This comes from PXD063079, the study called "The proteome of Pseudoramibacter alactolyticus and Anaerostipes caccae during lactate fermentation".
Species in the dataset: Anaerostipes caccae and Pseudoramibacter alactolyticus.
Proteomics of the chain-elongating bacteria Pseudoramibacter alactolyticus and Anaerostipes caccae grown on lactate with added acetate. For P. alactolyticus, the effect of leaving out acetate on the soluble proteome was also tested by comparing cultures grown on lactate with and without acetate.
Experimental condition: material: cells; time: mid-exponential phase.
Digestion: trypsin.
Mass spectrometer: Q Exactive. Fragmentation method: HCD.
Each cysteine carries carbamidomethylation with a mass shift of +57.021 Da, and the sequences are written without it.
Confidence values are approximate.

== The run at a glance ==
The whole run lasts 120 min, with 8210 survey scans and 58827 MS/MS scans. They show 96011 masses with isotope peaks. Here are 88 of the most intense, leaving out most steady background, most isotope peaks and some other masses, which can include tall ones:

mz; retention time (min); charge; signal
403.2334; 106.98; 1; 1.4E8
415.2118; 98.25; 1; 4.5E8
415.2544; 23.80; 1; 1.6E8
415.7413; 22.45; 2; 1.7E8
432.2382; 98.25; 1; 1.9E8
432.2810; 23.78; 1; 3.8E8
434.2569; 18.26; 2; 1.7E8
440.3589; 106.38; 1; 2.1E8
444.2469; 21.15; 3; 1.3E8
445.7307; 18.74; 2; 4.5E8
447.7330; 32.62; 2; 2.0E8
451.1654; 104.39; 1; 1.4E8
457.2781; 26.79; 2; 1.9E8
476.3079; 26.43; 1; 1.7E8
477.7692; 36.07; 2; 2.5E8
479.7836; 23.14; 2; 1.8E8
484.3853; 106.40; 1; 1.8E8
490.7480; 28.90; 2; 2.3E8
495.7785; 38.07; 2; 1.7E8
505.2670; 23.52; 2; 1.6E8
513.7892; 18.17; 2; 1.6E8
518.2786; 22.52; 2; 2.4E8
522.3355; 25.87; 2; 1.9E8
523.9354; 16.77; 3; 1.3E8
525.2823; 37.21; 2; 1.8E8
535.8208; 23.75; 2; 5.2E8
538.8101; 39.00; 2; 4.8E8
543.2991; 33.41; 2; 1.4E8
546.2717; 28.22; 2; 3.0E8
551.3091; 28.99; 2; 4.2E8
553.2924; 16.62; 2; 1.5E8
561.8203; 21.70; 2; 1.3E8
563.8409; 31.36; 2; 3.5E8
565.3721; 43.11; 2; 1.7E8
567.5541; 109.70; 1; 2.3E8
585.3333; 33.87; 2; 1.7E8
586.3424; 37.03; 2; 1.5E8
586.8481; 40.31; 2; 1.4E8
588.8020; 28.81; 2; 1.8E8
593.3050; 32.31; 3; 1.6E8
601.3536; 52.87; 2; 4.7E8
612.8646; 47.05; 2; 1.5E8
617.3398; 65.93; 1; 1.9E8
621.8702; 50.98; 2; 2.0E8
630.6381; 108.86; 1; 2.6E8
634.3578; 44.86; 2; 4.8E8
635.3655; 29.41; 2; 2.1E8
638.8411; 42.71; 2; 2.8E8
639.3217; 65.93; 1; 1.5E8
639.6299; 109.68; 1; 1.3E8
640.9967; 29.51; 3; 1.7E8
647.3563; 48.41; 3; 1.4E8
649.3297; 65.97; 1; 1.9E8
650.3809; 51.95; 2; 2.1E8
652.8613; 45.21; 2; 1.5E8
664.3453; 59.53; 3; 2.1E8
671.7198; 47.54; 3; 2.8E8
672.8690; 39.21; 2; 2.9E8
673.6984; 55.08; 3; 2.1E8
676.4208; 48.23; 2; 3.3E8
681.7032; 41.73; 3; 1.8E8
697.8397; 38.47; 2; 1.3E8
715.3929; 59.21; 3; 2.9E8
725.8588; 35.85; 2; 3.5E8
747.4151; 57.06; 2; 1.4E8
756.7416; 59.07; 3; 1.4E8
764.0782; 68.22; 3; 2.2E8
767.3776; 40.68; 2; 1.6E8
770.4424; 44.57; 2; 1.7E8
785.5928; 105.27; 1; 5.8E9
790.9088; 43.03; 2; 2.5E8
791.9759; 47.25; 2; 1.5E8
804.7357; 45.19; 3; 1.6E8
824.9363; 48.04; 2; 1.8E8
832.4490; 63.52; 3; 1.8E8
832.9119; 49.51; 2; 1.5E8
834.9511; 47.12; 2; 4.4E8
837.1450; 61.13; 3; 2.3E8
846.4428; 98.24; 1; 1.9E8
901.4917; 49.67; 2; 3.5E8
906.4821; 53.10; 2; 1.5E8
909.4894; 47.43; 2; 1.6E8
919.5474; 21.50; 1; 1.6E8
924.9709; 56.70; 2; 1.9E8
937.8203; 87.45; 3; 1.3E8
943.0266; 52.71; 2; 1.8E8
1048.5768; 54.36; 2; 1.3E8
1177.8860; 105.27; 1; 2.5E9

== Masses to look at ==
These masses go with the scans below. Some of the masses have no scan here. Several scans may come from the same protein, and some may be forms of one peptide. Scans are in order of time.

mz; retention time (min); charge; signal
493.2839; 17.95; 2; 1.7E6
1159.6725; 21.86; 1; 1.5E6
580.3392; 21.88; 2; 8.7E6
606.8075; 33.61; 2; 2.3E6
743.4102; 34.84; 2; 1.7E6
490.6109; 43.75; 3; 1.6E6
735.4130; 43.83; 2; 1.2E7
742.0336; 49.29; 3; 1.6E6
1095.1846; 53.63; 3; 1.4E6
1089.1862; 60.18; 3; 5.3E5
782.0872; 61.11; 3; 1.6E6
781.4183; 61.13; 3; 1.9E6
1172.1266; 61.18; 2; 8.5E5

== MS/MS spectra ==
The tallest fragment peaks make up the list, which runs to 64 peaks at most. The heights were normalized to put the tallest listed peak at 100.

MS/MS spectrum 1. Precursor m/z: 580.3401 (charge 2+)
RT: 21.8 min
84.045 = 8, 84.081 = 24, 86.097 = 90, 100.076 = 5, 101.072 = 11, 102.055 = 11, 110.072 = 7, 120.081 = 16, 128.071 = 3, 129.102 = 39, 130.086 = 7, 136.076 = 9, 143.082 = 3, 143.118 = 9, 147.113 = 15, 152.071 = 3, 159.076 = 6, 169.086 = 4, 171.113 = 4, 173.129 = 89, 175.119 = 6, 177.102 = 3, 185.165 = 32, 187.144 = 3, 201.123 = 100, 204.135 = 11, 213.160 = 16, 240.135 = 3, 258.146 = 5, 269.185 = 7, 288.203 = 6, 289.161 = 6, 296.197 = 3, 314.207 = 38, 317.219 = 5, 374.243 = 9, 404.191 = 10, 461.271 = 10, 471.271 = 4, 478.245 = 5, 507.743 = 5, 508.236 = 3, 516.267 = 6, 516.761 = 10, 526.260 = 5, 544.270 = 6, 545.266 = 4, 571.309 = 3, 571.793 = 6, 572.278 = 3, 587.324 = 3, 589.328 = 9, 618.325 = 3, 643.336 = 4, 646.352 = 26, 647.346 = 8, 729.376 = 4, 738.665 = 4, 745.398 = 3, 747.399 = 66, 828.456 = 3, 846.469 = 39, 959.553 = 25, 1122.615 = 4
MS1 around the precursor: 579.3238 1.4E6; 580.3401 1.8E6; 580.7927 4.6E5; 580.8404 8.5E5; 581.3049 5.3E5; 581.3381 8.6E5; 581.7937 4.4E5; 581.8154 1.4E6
Peak labels: 84.081 imm. K-NH3, 86.097 imm. L/I, 129.102 y1-H2O, 130.086 y1-NH3, 143.118 int GI-CO, 147.113 y1, 159.076 int TG, 171.113 int GI, 173.129 a2, 185.165 int VI-CO, 201.123 b2, 204.135 y2, 213.160 int VI, 258.146 y6-NH3^2, 296.197 b3-H2O, 314.207 b3, 317.219 y3, 374.243 y4, 461.271 y5, 471.271 y11-H2O^2, 589.328 y7, 646.352 y8, 747.399 y9, 828.456 y10-H2O, 846.469 y10, 959.553 y11
Suggested sequence: TVIVTGGASGIGK
Estimated confidence: firm, 99%
Protein: Oxidoreductase, short chain dehydrogenase/reductase family protein (ANACAC_00272, B0M9Q0, Anaerostipes caccae)

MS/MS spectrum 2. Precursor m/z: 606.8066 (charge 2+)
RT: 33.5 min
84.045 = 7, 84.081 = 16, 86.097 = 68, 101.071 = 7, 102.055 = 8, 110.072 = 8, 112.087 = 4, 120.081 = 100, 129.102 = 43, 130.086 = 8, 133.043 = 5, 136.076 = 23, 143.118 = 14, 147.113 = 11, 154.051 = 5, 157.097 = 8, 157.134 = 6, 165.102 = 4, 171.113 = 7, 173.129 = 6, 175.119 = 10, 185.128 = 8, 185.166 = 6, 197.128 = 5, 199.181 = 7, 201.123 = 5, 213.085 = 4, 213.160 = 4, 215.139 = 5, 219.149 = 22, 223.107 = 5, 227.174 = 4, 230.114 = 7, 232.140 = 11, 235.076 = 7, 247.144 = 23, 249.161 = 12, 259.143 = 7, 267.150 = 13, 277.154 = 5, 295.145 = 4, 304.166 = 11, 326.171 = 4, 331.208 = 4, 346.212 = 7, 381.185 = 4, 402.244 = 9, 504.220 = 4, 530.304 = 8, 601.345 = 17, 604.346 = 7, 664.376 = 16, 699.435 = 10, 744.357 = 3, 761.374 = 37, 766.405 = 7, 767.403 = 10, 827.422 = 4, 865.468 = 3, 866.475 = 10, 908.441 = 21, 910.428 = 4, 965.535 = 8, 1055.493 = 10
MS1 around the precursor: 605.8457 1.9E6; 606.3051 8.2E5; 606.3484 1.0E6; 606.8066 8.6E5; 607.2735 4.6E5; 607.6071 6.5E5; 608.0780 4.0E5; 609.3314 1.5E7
Peak labels: 84.045 imm. Q-NH3, 101.071 imm. Q, 112.087 imm. R-NH3, 120.081 imm. F, 129.102 a2, 133.043 imm. C(cam), 157.097 b2, 175.119 y1, 232.140 y2, 304.166 b3, 331.208 y3, 381.185 y7^2, 402.244 y4, 530.304 y5, 601.345 y6, 744.357 y7-NH3, 761.374 y7, 908.441 y8, 1055.493 y9
Suggested sequence: GVFFCAQAVGR picked at isotope +1
Estimated confidence: firm, 99%
Protein: Oxidoreductase, short chain dehydrogenase/reductase family protein (ANACAC_00272, B0M9Q0, Anaerostipes caccae)

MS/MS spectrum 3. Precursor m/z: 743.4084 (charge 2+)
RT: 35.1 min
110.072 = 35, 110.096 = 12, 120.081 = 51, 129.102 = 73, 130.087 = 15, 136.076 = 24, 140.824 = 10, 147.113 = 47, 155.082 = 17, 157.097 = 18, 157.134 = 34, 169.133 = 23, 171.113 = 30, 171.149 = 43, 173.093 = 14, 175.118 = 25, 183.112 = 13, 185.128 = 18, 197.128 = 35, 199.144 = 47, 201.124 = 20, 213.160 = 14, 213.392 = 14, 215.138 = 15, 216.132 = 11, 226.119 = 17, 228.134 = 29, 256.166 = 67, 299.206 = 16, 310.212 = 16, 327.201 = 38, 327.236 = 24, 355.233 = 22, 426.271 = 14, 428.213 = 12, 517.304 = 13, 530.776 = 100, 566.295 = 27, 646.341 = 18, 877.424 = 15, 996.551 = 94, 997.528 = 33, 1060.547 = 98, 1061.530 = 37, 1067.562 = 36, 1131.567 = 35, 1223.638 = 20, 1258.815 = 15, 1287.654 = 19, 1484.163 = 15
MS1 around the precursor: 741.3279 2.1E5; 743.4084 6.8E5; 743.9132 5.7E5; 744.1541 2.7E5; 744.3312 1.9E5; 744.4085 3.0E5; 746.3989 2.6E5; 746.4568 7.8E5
Peak labels: 171.149 a2, 175.118 y1, 199.144 b2, 226.119 int APG, 228.134 int GVA, 256.166 b3, 327.201 int VGVA, 327.236 a4, 355.233 b4, 426.271 b5, 517.304 y5, 530.776 y10^2, 566.295 y11^2, 646.341 y6, 996.551 y10-CH4SO, 1060.547 y10, 1131.567 y11, 1287.654 y13
Suggested sequence: VVGVAPGIM(ox)EATGLR
Estimated confidence: firm, 99%
Protein: Oxidoreductase, short chain dehydrogenase/reductase family protein (ANACAC_00272, B0M9Q0, Anaerostipes caccae)

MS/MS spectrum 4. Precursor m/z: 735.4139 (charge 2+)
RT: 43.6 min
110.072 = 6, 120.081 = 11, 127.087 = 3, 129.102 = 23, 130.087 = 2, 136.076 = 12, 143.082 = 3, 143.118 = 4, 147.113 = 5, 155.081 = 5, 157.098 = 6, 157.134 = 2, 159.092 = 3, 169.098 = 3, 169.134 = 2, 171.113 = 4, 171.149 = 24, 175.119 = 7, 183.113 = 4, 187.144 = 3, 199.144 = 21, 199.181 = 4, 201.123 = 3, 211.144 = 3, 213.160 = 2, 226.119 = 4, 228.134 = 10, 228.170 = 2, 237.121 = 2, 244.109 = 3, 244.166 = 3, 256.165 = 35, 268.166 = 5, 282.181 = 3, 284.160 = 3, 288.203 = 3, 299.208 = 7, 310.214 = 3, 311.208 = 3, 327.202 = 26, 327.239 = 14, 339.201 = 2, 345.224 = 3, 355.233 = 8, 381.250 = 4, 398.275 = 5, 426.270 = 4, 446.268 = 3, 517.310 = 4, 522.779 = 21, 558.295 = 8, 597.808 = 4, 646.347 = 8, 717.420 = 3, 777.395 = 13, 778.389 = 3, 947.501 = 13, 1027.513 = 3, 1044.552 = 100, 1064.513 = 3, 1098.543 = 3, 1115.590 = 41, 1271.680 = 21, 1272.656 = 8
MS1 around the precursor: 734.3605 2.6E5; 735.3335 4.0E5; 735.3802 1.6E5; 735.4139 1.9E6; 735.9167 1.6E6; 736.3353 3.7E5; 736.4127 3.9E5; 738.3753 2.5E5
Relative to scan 3, this peptide measures about 15.99 Da lighter. The peaks in common include scan 3's b2, b3, b4, b5, y1, y5 and y6. Moved by the same mass, divided by the ion's charge: that scan's y10 to 1044.552, y10^2 to 522.779, y11 to 1115.590, y11^2 to 558.295, y13 to 1271.680.
Peak labels: 127.087 int PG-CO, 129.102 int VG-CO, 143.118 int VA-CO, 155.081 int PG, 157.098 int VG, 169.098 int AP, 171.113 int VA, 171.149 a2, 175.119 y1, 199.144 b2, 226.119 int APG, 228.134 int GVA, 228.170 a3, 256.165 b3, 268.166 int VAP, 288.203 y2, 327.202 int VGVA, 327.239 a4, 339.201 int APGI, 345.224 y3, 355.233 b4, 398.275 a5, 426.270 b5, 446.268 y4, 517.310 y5, 522.779 y10^2, 558.295 y11^2, 646.347 y6, 777.395 y7, 947.501 y9, 1027.513 y10-NH3, 1044.552 y10, 1115.590 y11, 1271.680 y13
Suggested sequence: VVGVAPGIMEATGLR
Estimated confidence: firm, 99%
Protein: Oxidoreductase, short chain dehydrogenase/reductase family protein (ANACAC_00272, B0M9Q0, Anaerostipes caccae)

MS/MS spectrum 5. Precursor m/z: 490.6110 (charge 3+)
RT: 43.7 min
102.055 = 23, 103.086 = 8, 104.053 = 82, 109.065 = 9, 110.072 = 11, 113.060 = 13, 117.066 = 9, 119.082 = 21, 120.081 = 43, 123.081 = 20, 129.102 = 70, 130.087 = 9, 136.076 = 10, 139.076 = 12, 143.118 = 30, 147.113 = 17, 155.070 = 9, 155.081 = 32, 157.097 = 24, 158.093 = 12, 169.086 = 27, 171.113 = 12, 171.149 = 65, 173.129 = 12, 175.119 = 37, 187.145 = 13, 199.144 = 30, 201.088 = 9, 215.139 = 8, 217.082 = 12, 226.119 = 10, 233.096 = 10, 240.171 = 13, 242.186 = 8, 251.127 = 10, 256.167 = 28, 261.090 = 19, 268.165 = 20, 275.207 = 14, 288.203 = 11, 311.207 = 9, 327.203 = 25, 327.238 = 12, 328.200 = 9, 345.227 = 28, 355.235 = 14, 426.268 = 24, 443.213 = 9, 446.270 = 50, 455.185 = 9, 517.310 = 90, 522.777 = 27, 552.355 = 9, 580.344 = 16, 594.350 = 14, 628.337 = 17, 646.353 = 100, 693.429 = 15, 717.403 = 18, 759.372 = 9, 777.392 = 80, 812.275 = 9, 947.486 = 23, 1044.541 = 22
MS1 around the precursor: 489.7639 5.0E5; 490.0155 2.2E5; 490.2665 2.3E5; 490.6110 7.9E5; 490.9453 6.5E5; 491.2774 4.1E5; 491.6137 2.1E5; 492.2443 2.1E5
The same neutral mass as scan 4, in a different charge state and at about the same time. The peaks in common include that scan's y3, y4, y5, y6, y7, y9, y10 and y10^2.
Peak labels: 102.055 imm. E, 104.053 imm. M, 129.102 int VG-CO, 143.118 int VA-CO, 155.081 int PG, 157.097 int VG, 158.093 y1-NH3, 171.113 int VA, 171.149 a2, 175.119 y1, 199.144 b2, 201.088 int EA, 226.119 int APG, 233.096 int ME-CO, 256.167 b3, 261.090 int ME, 268.165 int VAP, 288.203 y2, 327.203 int VGVA, 327.238 a4, 328.200 y3-NH3, 345.227 y3, 355.235 b4, 426.268 b5, 446.270 y4, 517.310 y5, 522.777 y10^2, 552.355 a7, 580.344 b7, 628.337 y6-H2O, 646.353 y6, 693.429 b8, 759.372 y7-H2O, 777.392 y7, 947.486 y9, 1044.541 y10
Suggested sequence: VVGVAPGIMEATGLR
Estimated confidence: firm, 99%
Protein: Oxidoreductase, short chain dehydrogenase/reductase family protein (ANACAC_00272, B0M9Q0, Anaerostipes caccae)

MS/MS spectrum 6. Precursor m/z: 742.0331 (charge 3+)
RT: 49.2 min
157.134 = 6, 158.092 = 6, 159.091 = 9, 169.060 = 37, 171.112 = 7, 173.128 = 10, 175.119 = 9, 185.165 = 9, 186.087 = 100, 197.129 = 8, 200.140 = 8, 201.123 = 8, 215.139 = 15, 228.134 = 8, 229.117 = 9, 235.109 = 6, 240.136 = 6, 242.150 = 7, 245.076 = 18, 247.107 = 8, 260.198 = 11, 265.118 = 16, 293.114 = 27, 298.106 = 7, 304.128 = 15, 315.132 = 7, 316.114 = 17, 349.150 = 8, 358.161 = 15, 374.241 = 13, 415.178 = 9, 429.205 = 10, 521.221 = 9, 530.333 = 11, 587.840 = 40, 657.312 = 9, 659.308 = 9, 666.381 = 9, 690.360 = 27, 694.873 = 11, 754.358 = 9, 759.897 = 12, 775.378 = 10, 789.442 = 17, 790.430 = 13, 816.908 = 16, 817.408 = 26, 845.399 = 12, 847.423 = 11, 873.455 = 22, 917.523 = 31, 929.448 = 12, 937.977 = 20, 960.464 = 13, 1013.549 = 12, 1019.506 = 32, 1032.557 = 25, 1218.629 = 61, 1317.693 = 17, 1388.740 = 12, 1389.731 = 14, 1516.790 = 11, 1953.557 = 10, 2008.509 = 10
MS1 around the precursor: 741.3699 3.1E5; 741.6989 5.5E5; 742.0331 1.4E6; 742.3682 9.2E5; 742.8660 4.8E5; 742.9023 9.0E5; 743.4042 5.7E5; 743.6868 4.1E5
Peak labels: 158.092 a2, 159.091 imm. W, 169.060 b2-NH3, 171.112 int AV, 186.087 b2, 200.140 int NL-CO, 201.123 int LD-CO, 228.134 int NL, 229.117 int LD, 245.076 int DE, 260.198 y2, 265.118 int YE-CO, 293.114 int YE, 298.106 int DEA-H2O, 316.114 int DEA, 349.150 b3, 358.161 int ELD, 374.241 y3, 530.333 y5, 690.360 y6, 694.873 y12^2, 789.442 y7, 816.908 y14^2, 817.408 y14^2+i, 873.455 y15^2, 917.523 y8, 929.448 y16-NH3^2, 937.977 y16^2, 1019.506 y17^2, 1032.557 y9, 1218.629 y10, 1317.693 y11, 1388.740 y12
Suggested sequence: GQYELDEAVWDKVCGVNLK picked at isotope +1
Estimated confidence: firm, 99%
Protein: Oxidoreductase, short chain dehydrogenase/reductase family protein (ANACAC_00272, B0M9Q0, Anaerostipes caccae)

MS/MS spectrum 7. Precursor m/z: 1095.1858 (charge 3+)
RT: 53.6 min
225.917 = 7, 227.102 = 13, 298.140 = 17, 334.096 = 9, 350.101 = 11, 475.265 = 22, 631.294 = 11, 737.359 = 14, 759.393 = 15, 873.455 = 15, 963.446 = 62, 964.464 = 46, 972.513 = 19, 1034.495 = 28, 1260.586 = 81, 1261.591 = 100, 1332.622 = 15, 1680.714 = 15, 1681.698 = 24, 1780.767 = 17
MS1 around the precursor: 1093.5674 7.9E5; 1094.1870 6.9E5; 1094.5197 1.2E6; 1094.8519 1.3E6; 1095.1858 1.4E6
Peak labels: 227.102 int PE, 298.140 int APE, 350.101 int SDM(ox), 475.265 y5, 737.359 y7, 759.393 b7, 873.455 b8, 963.446 y9, 972.513 b9, 1034.495 y10, 1260.586 y12, 1261.591 y24^2, 1680.714 y16
Suggested sequence: AVAQEFLNVGCNVVVSDM(ox)APEAPEFDTAAGR picked at isotope +3
Estimated confidence: good, 85%
Protein: Oxidoreductase, short chain dehydrogenase/reductase family protein (ANACAC_00272, B0M9Q0, Anaerostipes caccae)

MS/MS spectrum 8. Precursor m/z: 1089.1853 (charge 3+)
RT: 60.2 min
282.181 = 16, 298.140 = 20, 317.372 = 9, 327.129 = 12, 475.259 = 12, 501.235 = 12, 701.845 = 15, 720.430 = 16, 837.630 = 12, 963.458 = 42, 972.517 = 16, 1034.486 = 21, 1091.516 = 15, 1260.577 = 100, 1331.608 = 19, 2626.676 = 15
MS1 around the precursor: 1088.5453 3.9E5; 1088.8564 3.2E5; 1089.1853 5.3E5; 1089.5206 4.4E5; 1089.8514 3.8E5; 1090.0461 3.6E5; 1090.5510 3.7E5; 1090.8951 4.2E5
Peak labels: 298.140 int APE, 475.259 y5, 963.458 y9, 972.517 b9, 1034.486 y10, 1260.577 y12, 1331.608 y13
Suggested sequence: AVAQEFLNVGCNVVVSDMAPEAPEFDTAAGR picked at isotope +1
Estimated confidence: tentative, 60%
Protein: Oxidoreductase, short chain dehydrogenase/reductase family protein (ANACAC_00272, B0M9Q0, Anaerostipes caccae), if the peptide is right

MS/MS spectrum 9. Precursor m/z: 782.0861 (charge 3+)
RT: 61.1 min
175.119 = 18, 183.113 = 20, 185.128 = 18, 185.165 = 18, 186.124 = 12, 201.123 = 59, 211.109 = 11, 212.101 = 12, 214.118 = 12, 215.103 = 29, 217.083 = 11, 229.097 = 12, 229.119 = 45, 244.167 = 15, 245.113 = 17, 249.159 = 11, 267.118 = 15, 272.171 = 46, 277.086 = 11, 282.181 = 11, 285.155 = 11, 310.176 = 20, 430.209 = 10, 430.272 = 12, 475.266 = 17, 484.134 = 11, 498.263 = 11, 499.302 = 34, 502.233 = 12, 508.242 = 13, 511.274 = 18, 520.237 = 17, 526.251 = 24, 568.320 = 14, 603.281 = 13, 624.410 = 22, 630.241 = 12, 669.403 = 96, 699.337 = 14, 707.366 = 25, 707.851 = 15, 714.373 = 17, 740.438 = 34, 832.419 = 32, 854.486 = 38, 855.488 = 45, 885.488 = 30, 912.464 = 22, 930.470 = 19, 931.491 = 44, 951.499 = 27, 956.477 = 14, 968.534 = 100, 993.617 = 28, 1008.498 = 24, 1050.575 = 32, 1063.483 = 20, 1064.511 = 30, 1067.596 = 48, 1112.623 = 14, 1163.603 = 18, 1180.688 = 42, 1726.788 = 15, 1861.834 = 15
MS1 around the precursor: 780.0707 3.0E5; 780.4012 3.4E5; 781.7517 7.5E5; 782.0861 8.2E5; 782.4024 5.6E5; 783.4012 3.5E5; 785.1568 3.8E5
Peak labels: 175.119 y1, 186.124 int VN-CO, 201.123 a2, 211.109 b2-H2O, 214.118 int VN, 215.103 int VD, 217.083 int DT, 229.119 b2, 272.171 y2, 285.155 int GIN, 310.176 b3-H2O, 499.302 y4, 526.251 b5-H2O, 669.403 y6, 740.438 y7, 854.486 y8, 855.488 y8+i, 930.470 b9-H2O, 951.499 y9-NH3, 968.534 y9, 1050.575 y10-NH3, 1063.483 b10, 1067.596 y10, 1180.688 y11
Suggested sequence: EVVDTFGTVDVLVNNAGINIPR picked at isotope +2
Estimated confidence: firm, 99%
Protein: Oxidoreductase, short chain dehydrogenase/reductase family protein (ANACAC_00272, B0M9Q0, Anaerostipes caccae)

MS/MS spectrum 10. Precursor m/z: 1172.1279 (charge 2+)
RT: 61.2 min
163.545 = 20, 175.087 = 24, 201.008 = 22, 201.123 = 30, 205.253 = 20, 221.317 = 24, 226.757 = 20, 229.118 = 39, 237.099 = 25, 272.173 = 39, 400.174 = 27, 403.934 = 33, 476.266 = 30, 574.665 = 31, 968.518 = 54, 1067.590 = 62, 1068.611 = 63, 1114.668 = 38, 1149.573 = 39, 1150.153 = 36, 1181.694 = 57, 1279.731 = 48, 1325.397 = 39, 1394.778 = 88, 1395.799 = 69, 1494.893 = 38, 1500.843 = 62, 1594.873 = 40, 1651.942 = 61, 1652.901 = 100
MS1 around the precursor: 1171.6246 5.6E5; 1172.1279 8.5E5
Peak labels: 201.123 a2, 229.118 b2, 272.173 y2, 968.518 y9, 1067.590 y10, 1279.731 y12, 1394.778 y13, 1594.873 y15, 1651.942 y16
Suggested sequence: EVVDTFGTVDVLVNNAGINIPR picked at isotope +1
Estimated confidence: good, 90%
Protein: Oxidoreductase, short chain dehydrogenase/reductase family protein (ANACAC_00272, B0M9Q0, Anaerostipes caccae)

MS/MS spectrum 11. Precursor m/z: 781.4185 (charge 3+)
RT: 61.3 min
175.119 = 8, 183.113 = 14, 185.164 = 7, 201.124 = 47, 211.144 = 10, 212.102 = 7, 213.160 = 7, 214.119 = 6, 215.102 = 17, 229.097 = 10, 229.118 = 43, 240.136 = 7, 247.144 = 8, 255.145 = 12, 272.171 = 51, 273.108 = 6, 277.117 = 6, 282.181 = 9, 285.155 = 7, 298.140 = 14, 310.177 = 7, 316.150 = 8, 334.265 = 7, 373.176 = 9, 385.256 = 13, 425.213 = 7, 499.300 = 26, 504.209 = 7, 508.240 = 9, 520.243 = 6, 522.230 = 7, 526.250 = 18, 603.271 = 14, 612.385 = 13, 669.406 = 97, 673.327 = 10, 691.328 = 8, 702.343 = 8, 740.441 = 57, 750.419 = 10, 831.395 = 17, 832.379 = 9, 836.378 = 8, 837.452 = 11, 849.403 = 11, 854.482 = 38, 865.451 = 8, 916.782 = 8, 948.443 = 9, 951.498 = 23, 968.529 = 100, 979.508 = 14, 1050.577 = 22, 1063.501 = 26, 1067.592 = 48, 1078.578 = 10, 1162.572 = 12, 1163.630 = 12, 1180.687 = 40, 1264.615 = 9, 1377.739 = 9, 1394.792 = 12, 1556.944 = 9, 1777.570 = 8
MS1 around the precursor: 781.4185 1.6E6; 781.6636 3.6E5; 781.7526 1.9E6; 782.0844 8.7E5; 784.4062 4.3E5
Peak labels: 175.119 y1, 185.164 int VL-CO, 201.124 a2, 211.144 int IP, 213.160 int VL, 214.119 int VN, 215.102 int VD, 229.118 b2, 255.145 y2-NH3, 272.171 y2, 285.155 int GIN, 298.140 int VDT-H2O, 310.177 b3-H2O, 316.150 int VDT, 373.176 int GTVD, 385.256 y3, 499.300 y4, 526.250 b5-H2O, 612.385 y5, 669.406 y6, 673.327 b6-H2O, 691.328 b6, 740.441 y7, 831.395 b8-H2O, 837.452 y8-NH3, 849.403 b8, 854.482 y8, 951.498 y9-NH3, 968.529 y9, 1050.577 y10-NH3, 1063.501 b10, 1067.592 y10, 1162.572 b11, 1180.687 y11, 1377.739 y13-NH3, 1394.792 y13
Suggested sequence: EVVDTFGTVDVLVNNAGINIPR
Estimated confidence: firm, 99%
Protein: Oxidoreductase, short chain dehydrogenase/reductase family protein (ANACAC_00272, B0M9Q0, Anaerostipes caccae)

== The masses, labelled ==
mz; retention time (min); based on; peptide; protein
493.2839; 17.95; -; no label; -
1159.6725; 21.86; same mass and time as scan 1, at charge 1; TVIVTGGASGIGK; Oxidoreductase, short chain dehydrogenase/reductase family protein (B0M9Q0)
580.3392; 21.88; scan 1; TVIVTGGASGIGK; Oxidoreductase, short chain dehydrogenase/reductase family protein (B0M9Q0)
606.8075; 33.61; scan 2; GVFFCAQAVGR picked at isotope +1; Oxidoreductase, short chain dehydrogenase/reductase family protein (B0M9Q0)
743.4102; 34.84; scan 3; VVGVAPGIM(ox)EATGLR; Oxidoreductase, short chain dehydrogenase/reductase family protein (B0M9Q0)
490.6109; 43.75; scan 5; VVGVAPGIMEATGLR; Oxidoreductase, short chain dehydrogenase/reductase family protein (B0M9Q0)
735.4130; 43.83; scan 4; VVGVAPGIMEATGLR; Oxidoreductase, short chain dehydrogenase/reductase family protein (B0M9Q0)
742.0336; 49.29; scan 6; GQYELDEAVWDKVCGVNLK picked at isotope +1; Oxidoreductase, short chain dehydrogenase/reductase family protein (B0M9Q0)
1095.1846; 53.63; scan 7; AVAQEFLNVGCNVVVSDM(ox)APEAPEFDTAAGR picked at isotope +3; Oxidoreductase, short chain dehydrogenase/reductase family protein (B0M9Q0)
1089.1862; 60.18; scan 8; AVAQEFLNVGCNVVVSDMAPEAPEFDTAAGR picked at isotope +1 (uncertain); Oxidoreductase, short chain dehydrogenase/reductase family protein (B0M9Q0), if the peptide is right
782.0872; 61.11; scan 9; EVVDTFGTVDVLVNNAGINIPR picked at isotope +2; Oxidoreductase, short chain dehydrogenase/reductase family protein (B0M9Q0)
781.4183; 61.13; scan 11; EVVDTFGTVDVLVNNAGINIPR; Oxidoreductase, short chain dehydrogenase/reductase family protein (B0M9Q0)
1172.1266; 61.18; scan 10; EVVDTFGTVDVLVNNAGINIPR picked at isotope +1; Oxidoreductase, short chain dehydrogenase/reductase family protein (B0M9Q0)

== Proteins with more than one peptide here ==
- Scans 1, 2, 3, 4, 5, 6, 7, 9, 10 and 11: 6 peptides of Oxidoreductase, short chain dehydrogenase/reductase family protein (ANACAC_00272, B0M9Q0, Anaerostipes caccae). These scans cover residues 18-61, 81-102, 112-141 and 194-208 of its 277 residues. Scan 8 may belong here too.